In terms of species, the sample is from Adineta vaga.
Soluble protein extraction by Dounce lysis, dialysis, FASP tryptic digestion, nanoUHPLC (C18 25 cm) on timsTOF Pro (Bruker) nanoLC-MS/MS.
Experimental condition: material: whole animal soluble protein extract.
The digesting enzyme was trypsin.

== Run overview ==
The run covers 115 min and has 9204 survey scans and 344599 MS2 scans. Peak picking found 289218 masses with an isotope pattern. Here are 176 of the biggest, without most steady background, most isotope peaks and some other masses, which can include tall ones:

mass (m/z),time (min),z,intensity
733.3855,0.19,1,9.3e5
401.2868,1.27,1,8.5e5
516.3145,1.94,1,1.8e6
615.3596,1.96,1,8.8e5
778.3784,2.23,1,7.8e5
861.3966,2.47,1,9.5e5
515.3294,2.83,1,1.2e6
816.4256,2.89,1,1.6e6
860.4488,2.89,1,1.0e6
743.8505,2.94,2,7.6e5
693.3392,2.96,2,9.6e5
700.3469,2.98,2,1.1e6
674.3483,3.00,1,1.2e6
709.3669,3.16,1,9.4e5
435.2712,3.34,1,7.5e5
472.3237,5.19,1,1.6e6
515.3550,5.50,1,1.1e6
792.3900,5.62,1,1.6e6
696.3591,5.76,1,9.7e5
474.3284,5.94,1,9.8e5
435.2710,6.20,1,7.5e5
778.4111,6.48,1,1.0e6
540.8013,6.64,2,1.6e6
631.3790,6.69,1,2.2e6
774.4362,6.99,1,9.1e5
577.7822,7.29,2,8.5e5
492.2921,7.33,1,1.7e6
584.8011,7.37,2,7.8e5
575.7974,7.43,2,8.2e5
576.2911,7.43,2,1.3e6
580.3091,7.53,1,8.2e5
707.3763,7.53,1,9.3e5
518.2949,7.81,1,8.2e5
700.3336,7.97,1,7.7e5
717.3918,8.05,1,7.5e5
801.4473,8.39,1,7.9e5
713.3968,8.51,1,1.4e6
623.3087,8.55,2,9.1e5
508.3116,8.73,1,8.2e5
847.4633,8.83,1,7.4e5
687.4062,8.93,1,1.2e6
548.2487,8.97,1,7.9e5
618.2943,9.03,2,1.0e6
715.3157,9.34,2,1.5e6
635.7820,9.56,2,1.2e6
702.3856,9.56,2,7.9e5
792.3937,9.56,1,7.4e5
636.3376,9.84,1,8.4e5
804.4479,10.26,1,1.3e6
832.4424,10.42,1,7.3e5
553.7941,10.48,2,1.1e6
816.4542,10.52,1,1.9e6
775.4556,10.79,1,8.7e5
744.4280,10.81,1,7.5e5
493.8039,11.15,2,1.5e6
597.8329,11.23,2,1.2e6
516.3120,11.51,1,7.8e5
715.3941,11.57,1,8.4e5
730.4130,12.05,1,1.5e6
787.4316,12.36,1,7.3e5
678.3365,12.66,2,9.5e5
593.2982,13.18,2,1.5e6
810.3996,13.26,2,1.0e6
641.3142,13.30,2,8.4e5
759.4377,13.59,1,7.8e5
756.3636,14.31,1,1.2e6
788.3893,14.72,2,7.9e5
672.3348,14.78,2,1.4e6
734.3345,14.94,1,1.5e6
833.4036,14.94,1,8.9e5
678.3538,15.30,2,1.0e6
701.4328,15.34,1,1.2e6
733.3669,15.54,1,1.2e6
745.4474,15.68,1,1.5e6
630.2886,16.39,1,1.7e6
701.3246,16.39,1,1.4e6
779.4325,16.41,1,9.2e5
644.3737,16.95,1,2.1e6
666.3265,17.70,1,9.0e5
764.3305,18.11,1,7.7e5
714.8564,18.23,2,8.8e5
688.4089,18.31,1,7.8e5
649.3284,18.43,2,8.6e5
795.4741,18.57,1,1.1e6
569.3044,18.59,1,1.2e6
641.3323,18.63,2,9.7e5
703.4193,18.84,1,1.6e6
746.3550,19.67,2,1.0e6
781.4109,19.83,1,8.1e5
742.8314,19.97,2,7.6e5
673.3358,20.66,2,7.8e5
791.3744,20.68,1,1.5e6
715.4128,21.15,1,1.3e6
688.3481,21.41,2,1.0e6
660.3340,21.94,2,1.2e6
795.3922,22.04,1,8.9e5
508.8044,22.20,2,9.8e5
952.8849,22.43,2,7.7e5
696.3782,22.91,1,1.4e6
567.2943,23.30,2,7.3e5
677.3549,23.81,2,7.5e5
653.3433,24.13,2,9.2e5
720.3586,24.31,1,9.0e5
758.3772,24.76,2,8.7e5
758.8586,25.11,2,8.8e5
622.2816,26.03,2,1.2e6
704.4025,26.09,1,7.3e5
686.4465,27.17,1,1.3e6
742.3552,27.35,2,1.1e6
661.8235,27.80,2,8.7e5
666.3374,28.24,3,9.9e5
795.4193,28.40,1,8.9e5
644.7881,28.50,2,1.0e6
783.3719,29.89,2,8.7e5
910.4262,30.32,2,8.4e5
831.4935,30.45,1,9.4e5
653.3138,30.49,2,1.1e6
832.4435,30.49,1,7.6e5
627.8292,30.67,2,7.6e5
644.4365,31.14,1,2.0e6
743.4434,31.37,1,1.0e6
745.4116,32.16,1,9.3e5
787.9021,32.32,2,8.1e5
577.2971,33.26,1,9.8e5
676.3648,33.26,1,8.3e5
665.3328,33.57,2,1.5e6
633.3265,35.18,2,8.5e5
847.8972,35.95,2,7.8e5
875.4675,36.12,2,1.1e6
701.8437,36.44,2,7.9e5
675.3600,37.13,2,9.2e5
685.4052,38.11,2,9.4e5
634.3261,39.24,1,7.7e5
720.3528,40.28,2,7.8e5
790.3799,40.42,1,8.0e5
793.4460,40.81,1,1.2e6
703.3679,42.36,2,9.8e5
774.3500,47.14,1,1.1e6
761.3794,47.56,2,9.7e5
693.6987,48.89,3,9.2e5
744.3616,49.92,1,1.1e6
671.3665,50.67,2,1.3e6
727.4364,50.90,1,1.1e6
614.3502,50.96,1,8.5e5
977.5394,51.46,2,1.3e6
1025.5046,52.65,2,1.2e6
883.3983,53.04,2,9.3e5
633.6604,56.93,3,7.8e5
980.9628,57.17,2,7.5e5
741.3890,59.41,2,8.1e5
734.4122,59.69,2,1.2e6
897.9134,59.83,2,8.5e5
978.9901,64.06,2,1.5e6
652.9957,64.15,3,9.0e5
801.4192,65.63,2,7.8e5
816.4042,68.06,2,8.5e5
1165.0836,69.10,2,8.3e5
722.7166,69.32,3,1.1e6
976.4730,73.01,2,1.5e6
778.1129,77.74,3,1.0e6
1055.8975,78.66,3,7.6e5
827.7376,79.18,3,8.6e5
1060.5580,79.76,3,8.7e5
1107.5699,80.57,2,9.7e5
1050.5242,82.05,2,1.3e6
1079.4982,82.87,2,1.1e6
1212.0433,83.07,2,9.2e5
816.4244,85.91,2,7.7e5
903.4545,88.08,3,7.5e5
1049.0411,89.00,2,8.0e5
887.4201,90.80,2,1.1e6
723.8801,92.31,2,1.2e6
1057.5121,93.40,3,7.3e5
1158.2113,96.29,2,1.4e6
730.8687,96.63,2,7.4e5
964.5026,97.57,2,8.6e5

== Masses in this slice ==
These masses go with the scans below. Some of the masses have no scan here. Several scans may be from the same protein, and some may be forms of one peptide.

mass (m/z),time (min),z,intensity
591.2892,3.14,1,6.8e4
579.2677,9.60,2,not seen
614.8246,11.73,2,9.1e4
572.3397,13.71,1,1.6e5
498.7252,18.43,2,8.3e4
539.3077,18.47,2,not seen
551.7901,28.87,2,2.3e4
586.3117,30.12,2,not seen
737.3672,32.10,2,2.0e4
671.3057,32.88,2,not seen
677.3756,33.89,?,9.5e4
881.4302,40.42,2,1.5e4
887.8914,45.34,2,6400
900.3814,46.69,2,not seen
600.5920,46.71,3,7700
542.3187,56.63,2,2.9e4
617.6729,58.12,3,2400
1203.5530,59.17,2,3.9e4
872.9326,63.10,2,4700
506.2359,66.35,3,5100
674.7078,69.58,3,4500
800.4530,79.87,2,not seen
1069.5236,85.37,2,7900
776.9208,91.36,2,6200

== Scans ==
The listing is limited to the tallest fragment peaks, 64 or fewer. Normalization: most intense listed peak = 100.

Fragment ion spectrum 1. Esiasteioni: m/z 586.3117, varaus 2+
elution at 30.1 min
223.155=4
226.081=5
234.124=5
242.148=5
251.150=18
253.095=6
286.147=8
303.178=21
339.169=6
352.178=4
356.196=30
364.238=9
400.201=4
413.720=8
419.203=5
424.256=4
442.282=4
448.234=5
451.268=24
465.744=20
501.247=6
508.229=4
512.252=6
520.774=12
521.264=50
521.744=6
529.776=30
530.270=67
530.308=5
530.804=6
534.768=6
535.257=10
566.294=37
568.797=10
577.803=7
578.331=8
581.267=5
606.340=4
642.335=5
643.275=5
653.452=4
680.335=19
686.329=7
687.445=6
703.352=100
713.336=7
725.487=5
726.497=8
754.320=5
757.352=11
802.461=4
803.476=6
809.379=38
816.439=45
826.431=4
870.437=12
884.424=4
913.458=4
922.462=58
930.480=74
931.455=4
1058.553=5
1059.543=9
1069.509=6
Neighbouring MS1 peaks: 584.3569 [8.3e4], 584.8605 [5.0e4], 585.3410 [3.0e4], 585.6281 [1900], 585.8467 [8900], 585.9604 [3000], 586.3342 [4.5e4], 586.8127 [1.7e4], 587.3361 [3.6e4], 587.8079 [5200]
Match: QINLHDLYR
Assignment confidence: strong, 95%
Peak identities: y3 = 451.268, y4 = 566.294, y5 = 703.352, y5^2 = 352.178, y6 = 816.439, y7 = 930.480, y7^2 = 465.744, b2 = 242.148, b3 = 356.196, b5 = 606.340, y5-NH3 = 686.329, y7-NH3 = 913.458, b3-NH3 = 339.169, p-NH3^2 = 577.803, int LH-CO = 223.155, int LH = 251.150, int HD = 253.095

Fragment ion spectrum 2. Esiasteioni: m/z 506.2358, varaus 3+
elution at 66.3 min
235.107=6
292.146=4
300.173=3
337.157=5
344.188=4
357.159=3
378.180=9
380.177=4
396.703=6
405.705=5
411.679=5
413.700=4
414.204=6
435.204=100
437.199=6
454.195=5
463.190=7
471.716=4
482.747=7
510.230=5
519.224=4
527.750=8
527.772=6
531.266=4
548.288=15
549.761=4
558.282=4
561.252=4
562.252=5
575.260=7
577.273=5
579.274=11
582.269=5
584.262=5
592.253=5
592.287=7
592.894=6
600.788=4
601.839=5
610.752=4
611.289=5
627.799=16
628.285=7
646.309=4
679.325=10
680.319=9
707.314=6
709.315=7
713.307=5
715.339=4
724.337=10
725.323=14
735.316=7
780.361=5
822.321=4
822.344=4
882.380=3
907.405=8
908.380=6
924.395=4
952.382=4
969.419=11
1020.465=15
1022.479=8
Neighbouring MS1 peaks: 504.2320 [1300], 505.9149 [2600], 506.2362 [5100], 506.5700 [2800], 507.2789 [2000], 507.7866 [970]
Match: no peptide assigned

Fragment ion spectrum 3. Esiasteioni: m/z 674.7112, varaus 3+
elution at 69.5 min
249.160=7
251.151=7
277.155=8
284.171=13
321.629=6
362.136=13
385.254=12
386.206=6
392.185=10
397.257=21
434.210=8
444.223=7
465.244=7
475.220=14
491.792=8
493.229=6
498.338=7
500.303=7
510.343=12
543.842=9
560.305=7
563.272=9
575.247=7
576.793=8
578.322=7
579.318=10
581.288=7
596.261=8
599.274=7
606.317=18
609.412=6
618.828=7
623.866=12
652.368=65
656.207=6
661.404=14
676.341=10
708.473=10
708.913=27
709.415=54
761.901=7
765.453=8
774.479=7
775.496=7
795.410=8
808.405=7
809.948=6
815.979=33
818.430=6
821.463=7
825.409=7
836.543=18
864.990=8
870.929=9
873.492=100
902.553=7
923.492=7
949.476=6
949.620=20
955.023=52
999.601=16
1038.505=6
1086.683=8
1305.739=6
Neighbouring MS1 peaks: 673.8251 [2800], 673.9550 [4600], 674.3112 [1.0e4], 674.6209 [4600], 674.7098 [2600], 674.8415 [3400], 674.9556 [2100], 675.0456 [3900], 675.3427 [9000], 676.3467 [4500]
Match: IYDTLLGC(cam)HLQVVILHK
Assignment confidence: very strong, 99%
Peak identities: y2 = 284.171, y3 = 397.257, y4 = 510.343, y5 = 609.412, y6 = 708.473, y7 = 836.543, y8 = 949.620, y9 = 1086.683, y9^2 = 543.842, y10^2 = 623.866, y11^2 = 652.368, y12^2 = 708.913, y13^2 = 765.453, y14^2 = 815.979, y15^2 = 873.492, y16^2 = 955.023, b2 = 277.155, b3 = 392.185, b4 = 493.229, b5 = 606.317, y15-NH3^2 = 864.990, b4-H2O = 475.220, a2 = 249.160, a5 = 578.322, int HL = 251.151

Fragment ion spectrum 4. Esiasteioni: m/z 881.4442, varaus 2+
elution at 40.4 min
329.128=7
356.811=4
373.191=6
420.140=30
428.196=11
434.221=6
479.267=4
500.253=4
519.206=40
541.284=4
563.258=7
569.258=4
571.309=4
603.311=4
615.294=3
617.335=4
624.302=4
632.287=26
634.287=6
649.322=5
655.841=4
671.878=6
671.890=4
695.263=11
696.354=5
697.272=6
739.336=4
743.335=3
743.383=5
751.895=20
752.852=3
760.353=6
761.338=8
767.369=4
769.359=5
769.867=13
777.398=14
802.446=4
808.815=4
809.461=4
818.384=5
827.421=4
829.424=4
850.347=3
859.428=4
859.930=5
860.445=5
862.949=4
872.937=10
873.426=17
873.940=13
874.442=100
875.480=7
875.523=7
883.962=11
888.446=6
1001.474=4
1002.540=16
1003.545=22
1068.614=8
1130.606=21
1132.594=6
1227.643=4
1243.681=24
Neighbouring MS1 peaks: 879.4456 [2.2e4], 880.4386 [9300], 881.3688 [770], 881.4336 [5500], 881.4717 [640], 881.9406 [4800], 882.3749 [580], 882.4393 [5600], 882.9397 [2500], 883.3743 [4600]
Match: C(cam)VC(cam)VLQKPTIEQMR
Assignment confidence: very strong, 99%
Peak identities: y3 = 434.221, y4 = 563.258, y6 = 777.398, y7 = 874.442, y8 = 1002.540, y9 = 1130.606, y10 = 1243.681, y11^2 = 671.878, y12^2 = 751.895, b3 = 420.140, b4 = 519.206, b5 = 632.287, b6 = 760.353, b7 = 888.446, y12-NH3^2 = 743.383, b6-NH3 = 743.335, b11-H2O^2 = 655.841, a7 = 860.445, p-NH3^2 = 872.937, int C(cam)VL = 373.191

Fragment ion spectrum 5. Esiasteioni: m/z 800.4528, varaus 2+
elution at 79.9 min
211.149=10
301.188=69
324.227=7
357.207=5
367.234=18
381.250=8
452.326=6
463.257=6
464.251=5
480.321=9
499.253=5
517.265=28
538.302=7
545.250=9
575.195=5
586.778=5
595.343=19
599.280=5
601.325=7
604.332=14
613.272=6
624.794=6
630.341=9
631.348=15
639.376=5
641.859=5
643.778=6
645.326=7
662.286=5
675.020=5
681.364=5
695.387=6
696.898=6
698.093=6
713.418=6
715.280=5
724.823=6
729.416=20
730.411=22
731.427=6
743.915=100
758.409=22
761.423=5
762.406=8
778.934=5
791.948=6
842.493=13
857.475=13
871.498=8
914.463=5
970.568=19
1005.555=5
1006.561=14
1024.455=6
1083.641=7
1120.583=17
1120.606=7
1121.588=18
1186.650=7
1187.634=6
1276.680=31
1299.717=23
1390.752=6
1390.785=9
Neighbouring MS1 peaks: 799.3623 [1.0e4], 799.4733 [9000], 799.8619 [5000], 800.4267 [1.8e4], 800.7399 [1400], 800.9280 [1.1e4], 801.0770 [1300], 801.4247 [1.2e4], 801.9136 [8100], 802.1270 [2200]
Match: IPLGVDYLVITDPGK
Assignment confidence: very strong, 99%
Peak identities: y3 = 301.188, y5 = 517.265, y6 = 630.341, y7 = 729.416, y8 = 842.493, y9 = 1005.555, y10 = 1120.583, y12 = 1276.680, y13^2 = 695.387, y14^2 = 743.915, b3 = 324.227, b4 = 381.250, b5 = 480.321, b6 = 595.343, b7 = 758.409, b8 = 871.498, b9 = 970.568, b10 = 1083.641, b12 = 1299.717, y5-H2O = 499.253, y11-H2O^2 = 601.325, a5 = 452.326, a7 = 730.411, p-NH3^2 = 791.948, int PLGV = 367.234, int PLGVDY = 645.326, y10 13C = 1121.588

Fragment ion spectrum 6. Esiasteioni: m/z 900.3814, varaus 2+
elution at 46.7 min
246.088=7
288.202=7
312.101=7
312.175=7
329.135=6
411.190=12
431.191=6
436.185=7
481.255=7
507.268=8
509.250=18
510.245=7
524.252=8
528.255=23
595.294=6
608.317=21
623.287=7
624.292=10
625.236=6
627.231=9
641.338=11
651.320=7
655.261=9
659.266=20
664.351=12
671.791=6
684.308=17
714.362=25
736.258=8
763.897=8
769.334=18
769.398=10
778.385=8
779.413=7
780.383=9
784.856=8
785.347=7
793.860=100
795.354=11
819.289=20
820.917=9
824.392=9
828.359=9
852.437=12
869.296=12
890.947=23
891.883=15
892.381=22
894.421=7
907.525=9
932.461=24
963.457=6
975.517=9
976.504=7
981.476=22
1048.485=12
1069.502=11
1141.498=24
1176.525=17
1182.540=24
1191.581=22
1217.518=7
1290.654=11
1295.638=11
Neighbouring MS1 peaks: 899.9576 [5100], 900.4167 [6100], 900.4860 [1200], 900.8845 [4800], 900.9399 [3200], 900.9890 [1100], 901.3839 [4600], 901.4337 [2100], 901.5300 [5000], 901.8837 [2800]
Match: FDC(cam)VHC(cam)PSLTFC(cam)EK
Assignment confidence: strong, 90%
Peak identities: y3 = 436.185, y5 = 684.308, y8 = 981.476, y9 = 1141.498, y12^2 = 769.334, b5 = 659.266, b6 = 819.289, b10 = 1217.518, y8-H2O = 963.457, p-NH3^2 = 891.883, p-NH3^2 13C = 892.381

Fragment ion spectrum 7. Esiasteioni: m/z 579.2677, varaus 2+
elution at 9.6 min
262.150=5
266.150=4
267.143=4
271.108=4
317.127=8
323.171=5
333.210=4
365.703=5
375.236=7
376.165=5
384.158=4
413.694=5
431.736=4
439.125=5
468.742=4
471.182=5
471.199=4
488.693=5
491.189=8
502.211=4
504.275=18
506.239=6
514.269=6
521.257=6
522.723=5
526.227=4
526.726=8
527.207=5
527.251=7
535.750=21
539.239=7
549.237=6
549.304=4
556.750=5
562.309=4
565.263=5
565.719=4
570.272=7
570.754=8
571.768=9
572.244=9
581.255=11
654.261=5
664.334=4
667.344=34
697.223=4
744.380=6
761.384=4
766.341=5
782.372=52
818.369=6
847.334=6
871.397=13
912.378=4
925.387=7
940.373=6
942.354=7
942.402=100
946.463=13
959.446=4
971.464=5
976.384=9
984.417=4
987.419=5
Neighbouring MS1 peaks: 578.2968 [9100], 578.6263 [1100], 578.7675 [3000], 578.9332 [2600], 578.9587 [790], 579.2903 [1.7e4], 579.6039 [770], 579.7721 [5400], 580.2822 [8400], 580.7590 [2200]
Match: SKC(cam)DYELSR
Assignment confidence: very strong, 99%
Peak identities: y2 = 262.150, y3 = 375.236, y4 = 504.275, y5 = 667.344, y6 = 782.372, y7 = 942.402, y8^2 = 535.750, b3 = 376.165, b4 = 491.189, b5 = 654.261, y7-NH3 = 925.387, p-H2O^2 = 570.272, p-NH3^2 = 570.754

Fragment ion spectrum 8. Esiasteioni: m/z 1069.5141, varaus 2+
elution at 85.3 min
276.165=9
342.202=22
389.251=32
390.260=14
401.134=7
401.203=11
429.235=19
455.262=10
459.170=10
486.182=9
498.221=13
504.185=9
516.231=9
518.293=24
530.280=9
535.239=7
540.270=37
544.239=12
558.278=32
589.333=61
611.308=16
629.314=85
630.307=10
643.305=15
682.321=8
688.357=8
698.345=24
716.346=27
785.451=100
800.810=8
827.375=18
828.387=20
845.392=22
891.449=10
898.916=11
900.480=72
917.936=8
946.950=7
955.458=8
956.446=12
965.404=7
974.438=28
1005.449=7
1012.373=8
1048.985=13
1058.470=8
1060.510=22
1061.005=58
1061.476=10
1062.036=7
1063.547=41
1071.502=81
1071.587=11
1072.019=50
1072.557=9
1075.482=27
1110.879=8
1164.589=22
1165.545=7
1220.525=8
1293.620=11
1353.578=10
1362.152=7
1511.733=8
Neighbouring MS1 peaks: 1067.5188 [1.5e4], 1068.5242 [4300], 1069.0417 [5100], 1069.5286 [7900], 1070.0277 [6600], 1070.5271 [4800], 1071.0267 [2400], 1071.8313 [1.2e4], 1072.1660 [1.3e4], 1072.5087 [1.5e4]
Match: DILSEASEETYDPVAELTR
Assignment confidence: very strong, 99%
Peak identities: y2 = 276.165, y3 = 389.251, y4 = 518.293, y5 = 589.333, y7 = 785.451, y8 = 900.480, y9 = 1063.547, y10 = 1164.589, y11 = 1293.620, y16^2 = 898.916, y17^2 = 955.458, b3 = 342.202, b4 = 429.235, b5 = 558.278, b6 = 629.314, b7 = 716.346, b8 = 845.392, b9 = 974.438, b10 = 1075.482, b12 = 1353.578, y17-NH3^2 = 946.950, b5-H2O = 540.270, b6-H2O = 611.308, b7-H2O = 698.345, b8-H2O = 827.375, b11-H2O = 1220.525, a5 = 530.280, a7 = 688.357, p-H2O^2 = 1060.510, p-NH3^2 = 1061.005, int LSEA = 401.203

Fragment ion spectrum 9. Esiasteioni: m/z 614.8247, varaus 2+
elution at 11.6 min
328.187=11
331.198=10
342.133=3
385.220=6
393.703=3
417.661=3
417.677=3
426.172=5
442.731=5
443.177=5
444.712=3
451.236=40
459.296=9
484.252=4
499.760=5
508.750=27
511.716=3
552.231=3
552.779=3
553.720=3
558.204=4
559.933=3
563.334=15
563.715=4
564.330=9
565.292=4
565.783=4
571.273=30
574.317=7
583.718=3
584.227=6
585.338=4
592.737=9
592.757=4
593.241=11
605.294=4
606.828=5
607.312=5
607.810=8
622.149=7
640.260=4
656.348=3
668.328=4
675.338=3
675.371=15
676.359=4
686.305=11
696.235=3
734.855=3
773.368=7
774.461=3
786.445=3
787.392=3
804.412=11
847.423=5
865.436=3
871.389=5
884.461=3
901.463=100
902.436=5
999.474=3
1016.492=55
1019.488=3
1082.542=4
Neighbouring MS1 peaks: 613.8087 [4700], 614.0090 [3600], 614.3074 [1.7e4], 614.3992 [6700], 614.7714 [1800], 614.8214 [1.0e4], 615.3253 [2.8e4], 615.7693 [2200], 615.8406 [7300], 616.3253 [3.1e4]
Match: VIDPETDKPSK
Assignment confidence: very strong, 99%
Peak identities: y3 = 331.198, y4 = 459.296, y5 = 574.317, y6 = 675.371, y7 = 804.412, y8 = 901.463, y8^2 = 451.236, y9 = 1016.492, y9^2 = 508.750, y10^2 = 565.292, b3 = 328.187, b10 = 1082.542, y7-NH3 = 787.392, y7-H2O^2 = 393.703, y9-NH3 = 999.474, int DPE = 342.133, int DPET = 443.177, int PETDK = 571.273, int PETDKP = 668.328

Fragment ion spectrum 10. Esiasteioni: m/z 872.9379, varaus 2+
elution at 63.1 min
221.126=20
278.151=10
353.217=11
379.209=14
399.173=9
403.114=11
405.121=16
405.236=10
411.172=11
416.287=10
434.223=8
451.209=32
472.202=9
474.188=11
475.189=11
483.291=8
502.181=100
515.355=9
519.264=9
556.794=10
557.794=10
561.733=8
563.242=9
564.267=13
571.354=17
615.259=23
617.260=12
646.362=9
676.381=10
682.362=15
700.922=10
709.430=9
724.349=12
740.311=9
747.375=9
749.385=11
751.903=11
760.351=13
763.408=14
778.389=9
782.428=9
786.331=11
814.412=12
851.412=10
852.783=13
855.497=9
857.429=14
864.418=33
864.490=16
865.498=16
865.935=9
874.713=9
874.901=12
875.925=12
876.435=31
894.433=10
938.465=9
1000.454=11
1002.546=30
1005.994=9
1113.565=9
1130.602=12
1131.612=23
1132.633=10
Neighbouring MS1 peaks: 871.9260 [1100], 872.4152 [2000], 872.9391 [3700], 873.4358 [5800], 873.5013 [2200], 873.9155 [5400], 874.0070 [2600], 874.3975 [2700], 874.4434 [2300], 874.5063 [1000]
Match: C(pyrocam)VC(cam)VLQKPTIEQMR
Assignment confidence: weak, 40%
Alternatives: anything else [weak, 60%]
Peak identities: y3 = 434.223, y8 = 1002.546, y9 = 1130.602, y12^2 = 751.903, b3 = 403.114, b4 = 502.181, b5 = 615.259, y7-NH3 = 857.429, y9-NH3 = 1113.565, y9-H2O^2 = 556.794, a4 = 474.188, p-NH3^2 = 864.418

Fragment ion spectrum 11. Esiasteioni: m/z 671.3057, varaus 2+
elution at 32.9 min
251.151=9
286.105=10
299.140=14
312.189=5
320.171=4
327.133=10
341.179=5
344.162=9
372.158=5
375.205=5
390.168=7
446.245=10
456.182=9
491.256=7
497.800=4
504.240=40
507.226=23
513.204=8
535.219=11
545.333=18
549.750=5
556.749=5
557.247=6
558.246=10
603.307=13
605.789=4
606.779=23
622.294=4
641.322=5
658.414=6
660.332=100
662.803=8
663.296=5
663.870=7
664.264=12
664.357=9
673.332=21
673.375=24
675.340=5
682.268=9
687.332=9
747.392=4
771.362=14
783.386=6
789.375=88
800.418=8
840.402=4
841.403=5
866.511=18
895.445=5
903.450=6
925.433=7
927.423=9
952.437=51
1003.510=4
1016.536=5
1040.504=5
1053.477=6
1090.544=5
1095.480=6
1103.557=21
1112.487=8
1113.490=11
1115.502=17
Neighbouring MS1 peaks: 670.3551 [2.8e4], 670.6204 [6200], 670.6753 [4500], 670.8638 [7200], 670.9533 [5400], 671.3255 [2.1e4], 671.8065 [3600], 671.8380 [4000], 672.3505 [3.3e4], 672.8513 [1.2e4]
Match: EPYYEGVEEAR
Assignment confidence: very strong, 99%
Peak identities: y3 = 375.205, y4 = 504.240, y5 = 603.307, y6 = 660.332, y7 = 789.375, y8 = 952.437, y9 = 1115.502, y9^2 = 558.246, y10^2 = 606.779, b3 = 390.168, b5 = 682.268, y7-H2O = 771.362, b3-H2O = 372.158, b4-H2O = 535.219, b5-H2O = 664.264, int YY-CO = 299.140, int YY = 327.133

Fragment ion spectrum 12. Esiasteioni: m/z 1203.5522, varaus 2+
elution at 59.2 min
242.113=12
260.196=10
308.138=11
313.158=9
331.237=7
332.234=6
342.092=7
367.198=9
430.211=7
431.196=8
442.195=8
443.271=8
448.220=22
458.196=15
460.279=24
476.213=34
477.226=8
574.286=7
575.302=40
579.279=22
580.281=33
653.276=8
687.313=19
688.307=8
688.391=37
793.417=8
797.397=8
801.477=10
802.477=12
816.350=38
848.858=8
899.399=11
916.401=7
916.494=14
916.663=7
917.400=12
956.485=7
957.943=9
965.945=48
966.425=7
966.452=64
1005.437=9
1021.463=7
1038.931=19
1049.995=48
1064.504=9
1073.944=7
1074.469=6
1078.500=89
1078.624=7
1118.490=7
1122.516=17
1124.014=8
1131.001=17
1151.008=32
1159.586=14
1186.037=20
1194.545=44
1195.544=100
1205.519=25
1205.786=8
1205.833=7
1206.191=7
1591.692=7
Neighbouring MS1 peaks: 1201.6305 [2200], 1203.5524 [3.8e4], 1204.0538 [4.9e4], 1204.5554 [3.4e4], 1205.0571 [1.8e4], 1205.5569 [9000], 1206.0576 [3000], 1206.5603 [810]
Match: YSGPAPVETS(fo)TENEDIIDEAIK
Assignment confidence: very weak, 35%
Alternatives: YSGPAPVET(fo)STENEDIIDEAIK [very weak, 25%]; YSGPAPVETST(fo)ENEDIIDEAIK [very weak, 25%]; anything else [very weak, 15%]
Peak identities under the best match: y2 = 260.196, y3 = 331.237, y4 = 460.279, y5 = 575.302, y6 = 688.391, y7 = 801.477, y8 = 916.494, y10 = 1159.586, y17^2 = 965.945, y19^2 = 1049.995, y20^2 = 1078.500, b5 = 476.213, b11 = 1118.490, b5-H2O = 458.196, a5 = 448.220, p-H2O^2 = 1194.545, int SGP = 242.113, y17^2 13C = 966.452

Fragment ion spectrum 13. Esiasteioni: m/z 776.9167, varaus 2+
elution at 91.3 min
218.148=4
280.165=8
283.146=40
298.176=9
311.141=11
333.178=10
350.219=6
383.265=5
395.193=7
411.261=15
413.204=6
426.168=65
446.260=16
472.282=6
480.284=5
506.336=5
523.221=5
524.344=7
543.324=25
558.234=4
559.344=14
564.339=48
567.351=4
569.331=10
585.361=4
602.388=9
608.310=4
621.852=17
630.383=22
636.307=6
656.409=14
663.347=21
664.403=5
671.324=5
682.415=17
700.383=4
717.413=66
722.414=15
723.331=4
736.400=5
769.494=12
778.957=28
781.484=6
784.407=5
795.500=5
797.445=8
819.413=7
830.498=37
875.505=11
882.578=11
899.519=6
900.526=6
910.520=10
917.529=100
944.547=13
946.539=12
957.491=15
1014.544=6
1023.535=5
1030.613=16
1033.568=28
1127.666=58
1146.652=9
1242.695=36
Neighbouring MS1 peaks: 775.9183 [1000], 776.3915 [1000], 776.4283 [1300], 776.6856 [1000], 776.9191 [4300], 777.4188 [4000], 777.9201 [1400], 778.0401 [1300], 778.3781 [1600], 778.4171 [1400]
Match: YFDPISLSALIDAK
Assignment confidence: very strong, 99%
Peak identities: y2 = 218.148, y3 = 333.178, y4 = 446.260, y5 = 559.344, y6 = 630.383, y7 = 717.413, y8 = 830.498, y9 = 917.529, y10 = 1030.613, y11 = 1127.666, y11^2 = 564.339, y12 = 1242.695, y12^2 = 621.852, b2 = 311.141, b3 = 426.168, b4 = 523.221, b5 = 636.307, b6 = 723.331, y7-NH3 = 700.383, y9-H2O = 899.519, a2 = 283.146, a5 = 608.310, int PIS-H2O = 280.165, int PIS = 298.176, int PISL = 411.261, int DPIS = 413.204, int PISLSA = 569.331, y9-H2O 13C = 900.526

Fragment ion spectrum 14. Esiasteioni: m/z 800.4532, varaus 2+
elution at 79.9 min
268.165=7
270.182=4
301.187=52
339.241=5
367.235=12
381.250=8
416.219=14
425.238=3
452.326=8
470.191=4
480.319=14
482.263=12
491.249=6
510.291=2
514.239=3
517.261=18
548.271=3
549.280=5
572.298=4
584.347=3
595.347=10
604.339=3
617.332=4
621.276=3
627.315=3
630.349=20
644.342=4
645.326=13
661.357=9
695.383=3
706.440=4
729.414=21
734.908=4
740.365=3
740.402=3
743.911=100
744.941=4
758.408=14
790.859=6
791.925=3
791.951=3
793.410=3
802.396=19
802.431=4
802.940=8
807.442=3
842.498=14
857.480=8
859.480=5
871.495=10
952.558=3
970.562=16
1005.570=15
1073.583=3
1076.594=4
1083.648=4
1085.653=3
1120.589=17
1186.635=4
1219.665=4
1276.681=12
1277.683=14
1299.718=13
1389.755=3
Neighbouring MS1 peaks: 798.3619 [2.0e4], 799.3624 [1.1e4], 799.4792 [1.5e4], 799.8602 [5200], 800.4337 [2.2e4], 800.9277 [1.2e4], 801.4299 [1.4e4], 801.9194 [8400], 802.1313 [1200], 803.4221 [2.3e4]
Same precursor as scan 5 and at about the same time. Recurring here: scan 5's y6, y7, y8, y9, y10, y12, y13^2 and y14^2.
Match: IPLGVDYLVITDPGK
Assignment confidence: very strong, 99%
Peak identities: y3 = 301.187, y4 = 416.219, y5 = 517.261, y6 = 630.349, y7 = 729.414, y8 = 842.498, y9 = 1005.570, y10 = 1120.589, y11 = 1219.665, y12 = 1276.681, y13 = 1389.755, y13^2 = 695.383, y14^2 = 743.911, b4 = 381.250, b5 = 480.319, b6 = 595.347, b7 = 758.408, b8 = 871.495, b9 = 970.562, b10 = 1083.648, b12 = 1299.718, y14-H2O^2 = 734.908, b7-H2O = 740.402, b9-H2O = 952.558, a5 = 452.326, int PLG = 268.165, int LGV = 270.182, int PLGV = 367.235, int PLGVD = 482.263, int VDYL = 491.249, int PLGVDY = 645.326, y12 13C = 1277.683

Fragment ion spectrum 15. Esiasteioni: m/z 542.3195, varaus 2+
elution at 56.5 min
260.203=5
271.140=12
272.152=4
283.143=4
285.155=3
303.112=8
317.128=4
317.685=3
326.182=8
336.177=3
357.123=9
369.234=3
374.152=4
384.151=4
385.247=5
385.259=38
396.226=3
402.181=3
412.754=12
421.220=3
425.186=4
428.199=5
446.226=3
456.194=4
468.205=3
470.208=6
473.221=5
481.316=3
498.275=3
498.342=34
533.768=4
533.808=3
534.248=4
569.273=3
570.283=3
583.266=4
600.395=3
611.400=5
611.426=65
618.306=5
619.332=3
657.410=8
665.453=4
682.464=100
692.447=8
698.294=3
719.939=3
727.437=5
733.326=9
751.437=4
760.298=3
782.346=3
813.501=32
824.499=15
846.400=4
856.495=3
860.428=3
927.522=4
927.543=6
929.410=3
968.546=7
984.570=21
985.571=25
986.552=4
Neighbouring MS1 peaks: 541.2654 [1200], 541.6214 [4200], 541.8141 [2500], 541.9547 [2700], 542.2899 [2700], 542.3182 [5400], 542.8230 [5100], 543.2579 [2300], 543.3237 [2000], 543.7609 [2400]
Match: VGNMALLPIR
Assignment confidence: very strong, 99%
Peak identities: y3 = 385.259, y4 = 498.342, y5 = 611.426, y6 = 682.464, y7 = 813.501, y8 = 927.543, y9 = 984.570, b3 = 271.140, b4 = 402.181, b5 = 473.221, y4-NH3 = 481.316, b5-NH3 = 456.194, b6-NH3 = 569.273, p-NH3^2 = 533.808, int GNM = 303.112, int NMA = 317.128, int GNMA = 374.152, y9 13C = 985.571

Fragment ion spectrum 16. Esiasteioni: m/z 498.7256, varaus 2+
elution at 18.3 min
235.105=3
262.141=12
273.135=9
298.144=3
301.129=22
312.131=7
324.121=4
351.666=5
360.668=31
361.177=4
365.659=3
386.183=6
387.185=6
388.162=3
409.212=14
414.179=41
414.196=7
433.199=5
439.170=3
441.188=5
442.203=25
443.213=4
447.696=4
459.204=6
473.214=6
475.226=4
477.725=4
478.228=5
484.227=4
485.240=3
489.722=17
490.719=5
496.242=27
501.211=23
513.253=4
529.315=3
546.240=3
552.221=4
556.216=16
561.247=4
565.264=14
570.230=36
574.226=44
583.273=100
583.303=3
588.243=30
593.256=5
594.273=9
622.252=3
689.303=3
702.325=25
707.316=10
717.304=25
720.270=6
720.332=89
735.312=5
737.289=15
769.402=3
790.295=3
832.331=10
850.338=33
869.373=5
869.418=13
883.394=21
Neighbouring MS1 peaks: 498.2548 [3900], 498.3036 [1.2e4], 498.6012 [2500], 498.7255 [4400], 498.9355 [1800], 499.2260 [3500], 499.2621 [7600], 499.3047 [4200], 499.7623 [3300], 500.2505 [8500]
Match: (ac)-AYHSSFDK
Assignment confidence: very strong, 99%
Peak identities: y2 = 262.141, y3 = 409.212, y4 = 496.242, y5 = 583.273, y6 = 720.332, y6^2 = 360.668, y7 = 883.394, y7^2 = 442.203, b3 = 414.179, b4 = 501.211, b5 = 588.243, b6 = 735.312, b7 = 850.338, y4-H2O = 478.228, y5-H2O = 565.264, y6-H2O = 702.325, y6-H2O^2 = 351.666, y7-H2O^2 = 433.199, b5-H2O = 570.230, b6-H2O = 717.304, b7-H2O = 832.331, a3 = 386.183, a4 = 473.214, a6 = 707.316, p-H2O^2 = 489.722, int YH-CO = 273.135, int YH = 301.129, int HSS = 312.131, int YHS = 388.162

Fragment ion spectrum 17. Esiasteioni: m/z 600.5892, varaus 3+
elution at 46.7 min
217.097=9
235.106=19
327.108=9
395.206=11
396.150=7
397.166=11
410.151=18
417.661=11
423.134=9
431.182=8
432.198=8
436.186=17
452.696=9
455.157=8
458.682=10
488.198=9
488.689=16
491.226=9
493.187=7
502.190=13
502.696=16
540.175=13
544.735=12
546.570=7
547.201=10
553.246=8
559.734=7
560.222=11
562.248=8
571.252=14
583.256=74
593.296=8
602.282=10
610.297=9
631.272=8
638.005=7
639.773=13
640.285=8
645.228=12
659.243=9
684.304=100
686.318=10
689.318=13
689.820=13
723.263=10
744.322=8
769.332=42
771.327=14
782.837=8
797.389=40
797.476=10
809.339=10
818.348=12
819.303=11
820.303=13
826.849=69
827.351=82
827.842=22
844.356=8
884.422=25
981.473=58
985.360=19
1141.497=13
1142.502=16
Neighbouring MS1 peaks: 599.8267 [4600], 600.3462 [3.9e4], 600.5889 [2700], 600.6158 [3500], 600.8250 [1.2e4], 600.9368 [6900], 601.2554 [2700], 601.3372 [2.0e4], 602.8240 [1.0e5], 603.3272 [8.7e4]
The same neutral mass as scan 6, in a different charge state and at about the same time. Shared peaks include scan 6's b6, y3, y5, y8, y9 and y12^2.
Match: FDC(cam)VHC(cam)PSLTFC(cam)EK
Assignment confidence: very strong, 99%
Peak identities: y3 = 436.186, y4 = 583.256, y5 = 684.304, y6 = 797.389, y7 = 884.422, y8 = 981.473, y9 = 1141.497, y9^2 = 571.252, y11^2 = 689.318, y12^2 = 769.332, y13^2 = 826.849, b3 = 423.134, b6 = 819.303, b6^2 = 410.151, b7^2 = 458.682, b8^2 = 502.190, y9-H2O^2 = 562.248, y10-NH3^2 = 631.272, y13-NH3^2 = 818.348, b8-H2O = 985.360, b8-H2O^2 = 493.187, a2 = 235.106, int C(cam)VH = 397.166, y11^2 13C = 689.820, y13^2 13C = 827.351, y9 13C = 1142.502

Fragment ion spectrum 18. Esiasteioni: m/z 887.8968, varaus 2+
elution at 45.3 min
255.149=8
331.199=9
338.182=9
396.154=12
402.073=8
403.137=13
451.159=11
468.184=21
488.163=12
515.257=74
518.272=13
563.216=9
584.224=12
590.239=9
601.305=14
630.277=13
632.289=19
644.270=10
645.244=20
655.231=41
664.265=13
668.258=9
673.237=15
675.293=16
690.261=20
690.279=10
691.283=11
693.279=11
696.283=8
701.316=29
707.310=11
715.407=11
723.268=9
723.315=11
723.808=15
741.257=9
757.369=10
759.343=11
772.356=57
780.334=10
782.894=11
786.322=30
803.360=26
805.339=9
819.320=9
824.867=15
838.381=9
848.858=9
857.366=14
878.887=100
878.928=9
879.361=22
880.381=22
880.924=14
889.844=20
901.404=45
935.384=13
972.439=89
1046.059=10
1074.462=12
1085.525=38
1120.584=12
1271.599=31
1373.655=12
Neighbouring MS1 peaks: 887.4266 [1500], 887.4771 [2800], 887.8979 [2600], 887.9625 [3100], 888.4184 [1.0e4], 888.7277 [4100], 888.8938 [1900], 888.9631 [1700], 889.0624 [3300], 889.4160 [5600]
Match: unknown

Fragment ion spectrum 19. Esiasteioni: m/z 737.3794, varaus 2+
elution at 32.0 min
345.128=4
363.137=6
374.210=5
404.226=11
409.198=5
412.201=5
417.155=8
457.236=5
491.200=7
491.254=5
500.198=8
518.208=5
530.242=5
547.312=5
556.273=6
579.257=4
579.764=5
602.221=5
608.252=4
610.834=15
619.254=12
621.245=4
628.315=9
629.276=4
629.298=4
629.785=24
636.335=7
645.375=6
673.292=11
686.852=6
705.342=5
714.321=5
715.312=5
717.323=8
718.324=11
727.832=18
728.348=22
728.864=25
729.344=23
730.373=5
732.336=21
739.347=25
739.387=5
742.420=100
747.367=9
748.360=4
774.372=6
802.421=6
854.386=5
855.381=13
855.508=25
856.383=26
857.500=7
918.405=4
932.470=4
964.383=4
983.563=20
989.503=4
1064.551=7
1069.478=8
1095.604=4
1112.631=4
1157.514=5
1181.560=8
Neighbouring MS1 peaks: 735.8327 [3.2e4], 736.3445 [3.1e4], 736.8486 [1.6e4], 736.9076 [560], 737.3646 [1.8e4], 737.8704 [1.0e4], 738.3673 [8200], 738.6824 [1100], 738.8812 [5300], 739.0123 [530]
Match: TTC(cam)QQLPQITQR
Assignment confidence: very strong, 99%
Peak identities: y3 = 404.226, y5 = 645.375, y6 = 742.420, y7 = 855.508, y8 = 983.563, y10^2 = 636.335, y11^2 = 686.852, b3 = 363.137, b4 = 491.200, b5 = 619.254, b6 = 732.336, y9-H2O^2 = 547.312, b3-H2O = 345.128, b5-NH3 = 602.221, b6-H2O = 714.321, b6-NH3 = 715.312, p-NH3^2 = 728.864, int C(cam)QQ = 417.155, int TC(cam)QQ = 518.208, int C(cam)QQL = 530.242

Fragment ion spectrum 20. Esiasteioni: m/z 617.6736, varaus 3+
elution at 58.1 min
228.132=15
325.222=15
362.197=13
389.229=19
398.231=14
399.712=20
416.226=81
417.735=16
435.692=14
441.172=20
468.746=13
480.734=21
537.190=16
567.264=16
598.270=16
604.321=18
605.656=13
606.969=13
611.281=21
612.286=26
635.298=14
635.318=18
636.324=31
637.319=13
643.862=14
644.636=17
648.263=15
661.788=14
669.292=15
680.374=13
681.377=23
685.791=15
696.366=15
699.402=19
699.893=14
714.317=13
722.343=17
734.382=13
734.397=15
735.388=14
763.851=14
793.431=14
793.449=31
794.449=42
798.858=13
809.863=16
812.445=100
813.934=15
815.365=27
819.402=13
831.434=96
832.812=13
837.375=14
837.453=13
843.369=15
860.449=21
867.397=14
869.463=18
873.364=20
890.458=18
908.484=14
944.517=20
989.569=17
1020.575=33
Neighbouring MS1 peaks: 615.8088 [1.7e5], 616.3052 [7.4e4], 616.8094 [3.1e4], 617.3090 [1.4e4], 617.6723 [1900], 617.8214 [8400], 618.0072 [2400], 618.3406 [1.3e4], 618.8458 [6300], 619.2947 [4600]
Match: INPEKPIDLPVLC(cam)NTK
Assignment confidence: very strong, 99%
Peak identities: y3 = 362.197, y5 = 635.318, y6 = 734.382, y7 = 831.434, y7^2 = 416.226, y8 = 944.517, y12^2 = 699.402, y14^2 = 812.445, y15^2 = 869.463, b2 = 228.132, b9 = 1020.575, y15-H2O^2 = 860.449, b8-NH3 = 890.458, b14-H2O^2 = 793.431

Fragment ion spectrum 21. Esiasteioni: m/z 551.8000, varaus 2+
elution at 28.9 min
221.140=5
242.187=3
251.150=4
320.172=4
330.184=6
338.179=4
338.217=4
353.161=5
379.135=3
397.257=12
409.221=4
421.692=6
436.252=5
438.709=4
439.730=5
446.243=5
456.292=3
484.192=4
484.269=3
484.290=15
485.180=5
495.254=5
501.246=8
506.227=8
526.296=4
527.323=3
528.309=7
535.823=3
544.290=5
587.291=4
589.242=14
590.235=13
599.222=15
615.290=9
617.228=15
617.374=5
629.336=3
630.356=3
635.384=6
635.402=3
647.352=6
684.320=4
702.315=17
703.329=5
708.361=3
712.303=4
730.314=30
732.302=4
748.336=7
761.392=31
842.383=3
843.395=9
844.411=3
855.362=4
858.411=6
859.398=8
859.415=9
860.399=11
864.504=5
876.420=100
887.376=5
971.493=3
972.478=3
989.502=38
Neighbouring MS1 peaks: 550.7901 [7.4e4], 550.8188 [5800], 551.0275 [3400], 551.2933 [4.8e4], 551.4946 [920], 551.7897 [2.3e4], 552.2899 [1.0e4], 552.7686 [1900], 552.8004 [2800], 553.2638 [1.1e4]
Match: ILDNYSHLK
Assignment confidence: very strong, 99%
Peak identities: y3 = 397.257, y4 = 484.290, y5 = 647.352, y6 = 761.392, y7 = 876.420, y7^2 = 438.709, y8 = 989.502, y8^2 = 495.254, b7 = 843.395, y2-H2O = 242.187, y5-H2O = 629.336, y7-H2O = 858.411, y7-NH3 = 859.398, y8-H2O = 971.493, y8-NH3 = 972.478, int HL = 251.150, int SHL-H2O = 320.172, int SHL = 338.179, int YSHL = 501.246

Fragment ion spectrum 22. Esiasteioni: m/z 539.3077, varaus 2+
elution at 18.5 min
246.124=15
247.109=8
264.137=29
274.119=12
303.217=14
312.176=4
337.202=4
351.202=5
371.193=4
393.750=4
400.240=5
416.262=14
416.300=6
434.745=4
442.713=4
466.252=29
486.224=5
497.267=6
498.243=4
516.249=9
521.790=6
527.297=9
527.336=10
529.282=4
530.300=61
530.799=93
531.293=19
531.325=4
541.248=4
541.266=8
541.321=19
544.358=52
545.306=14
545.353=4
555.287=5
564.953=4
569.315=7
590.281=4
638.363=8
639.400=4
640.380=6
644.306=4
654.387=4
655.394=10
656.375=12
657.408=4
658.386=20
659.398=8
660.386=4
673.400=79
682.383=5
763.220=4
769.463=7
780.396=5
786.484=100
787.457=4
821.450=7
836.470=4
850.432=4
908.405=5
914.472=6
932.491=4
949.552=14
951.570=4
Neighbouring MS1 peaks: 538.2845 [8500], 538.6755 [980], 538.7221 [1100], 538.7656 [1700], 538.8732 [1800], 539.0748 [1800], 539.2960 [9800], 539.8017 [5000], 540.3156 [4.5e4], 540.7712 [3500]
Match: QYLEQLRK
Assignment confidence: very strong, 99%
Peak identities: y2 = 303.217, y3 = 416.300, y4 = 544.358, y5 = 673.400, y5^2 = 337.202, y6 = 786.484, y6^2 = 393.750, y7 = 949.552, b7^2 = 466.252, y4-NH3 = 527.336, y5-H2O = 655.394, y5-NH3 = 656.375, y6-NH3 = 769.463, b2-H2O = 274.119, b4-H2O = 516.249, b5-H2O = 644.306, b7-NH3 = 914.472, a2 = 264.137, p-H2O^2 = 530.300, p-NH3^2 = 530.799, int LEQ = 371.193, int EQLR = 527.297

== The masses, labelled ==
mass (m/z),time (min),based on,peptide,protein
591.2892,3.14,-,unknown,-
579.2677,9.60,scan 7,SKC(cam)DYELSR,RING-type domain-containing protein (A0A814DIB6)
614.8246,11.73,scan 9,VIDPETDKPSK,GRIP domain-containing protein (A0A814R8K3)
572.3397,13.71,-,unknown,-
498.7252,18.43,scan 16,(ac)-AYHSSFDK,GRIP domain-containing protein (A0A814R8K3)
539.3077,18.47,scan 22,QYLEQLRK,GRIP domain-containing protein (A0A814R8K3)
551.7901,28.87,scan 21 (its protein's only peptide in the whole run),ILDNYSHLK,Isovaleryl-CoA dehydrogenase (A0A814WL78) (rests on one peptide)
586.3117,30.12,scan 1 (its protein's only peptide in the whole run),QINLHDLYR,Ras-related protein Rab (A0A815VI95) (rests on one peptide)
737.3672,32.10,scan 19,TTC(cam)QQLPQITQR,RING-type domain-containing protein (A0A814DIB6)
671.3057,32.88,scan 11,EPYYEGVEEAR,Large ribosomal subunit protein uL15m (A0A814YS52)
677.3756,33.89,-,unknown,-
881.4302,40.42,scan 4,C(cam)VC(cam)VLQKPTIEQMR,a variant or close relative of GDP-fucose pyrophosphorylase domain-containing protein (A0A813QQC1)
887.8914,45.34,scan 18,unknown,-
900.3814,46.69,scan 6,FDC(cam)VHC(cam)PSLTFC(cam)EK,a variant or close relative of RING-type domain-containing protein (A0A814DIB6)
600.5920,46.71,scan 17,FDC(cam)VHC(cam)PSLTFC(cam)EK,a variant or close relative of RING-type domain-containing protein (A0A814DIB6)
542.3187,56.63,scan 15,VGNMALLPIR,GRIP domain-containing protein (A0A814R8K3)
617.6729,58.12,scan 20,INPEKPIDLPVLC(cam)NTK,Large ribosomal subunit protein uL15m (A0A814YS52)
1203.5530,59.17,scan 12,YSGPAPVETS(fo)TENEDIIDEAIK (site uncertain),a variant or close relative of GRIP domain-containing protein (A0A814R8K3)
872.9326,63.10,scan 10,C(pyrocam)VC(cam)VLQKPTIEQMR (only a guess),"a variant or close relative of GDP-fucose pyrophosphorylase domain-containing protein (A0A813QQC1), if the peptide is right"
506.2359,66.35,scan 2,unknown,-
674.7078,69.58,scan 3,IYDTLLGC(cam)HLQVVILHK,GDP-fucose pyrophosphorylase domain-containing protein (A0A813QQC1)
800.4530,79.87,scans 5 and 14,IPLGVDYLVITDPGK,GDP-fucose pyrophosphorylase domain-containing protein (A0A813QQC1)
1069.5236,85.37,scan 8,DILSEASEETYDPVAELTR,GRIP domain-containing protein (A0A814R8K3)
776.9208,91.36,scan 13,YFDPISLSALIDAK,Large ribosomal subunit protein uL15m (A0A814YS52)

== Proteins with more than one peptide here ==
- Scans 3, 4, 5 and 14: 3 peptides of GDP-fucose pyrophosphorylase domain-containing protein (EDS130_LOCUS3268, A0A813QQC1, Adineta ricciae) or of its close relatives. Scan 10 may belong here too.
- Scans 6, 7, 17 and 19: 3 peptides of RING-type domain-containing protein (BJG266_LOCUS13754, A0A814DIB6, Adineta steineri) or of its close relatives.
- Scans 8, 9, 12, 15, 16 and 22: 6 peptides of GRIP domain-containing protein (EDS130_LOCUS21551, A0A814R8K3, Adineta ricciae) or of its close relatives.
- Scans 11, 13 and 20: 3 peptides of Large ribosomal subunit protein uL15m (EDS130_LOCUS27135, A0A814YS52, Adineta ricciae). These scans cover residues 79-89, 108-123 and 177-190 of its 293 residues.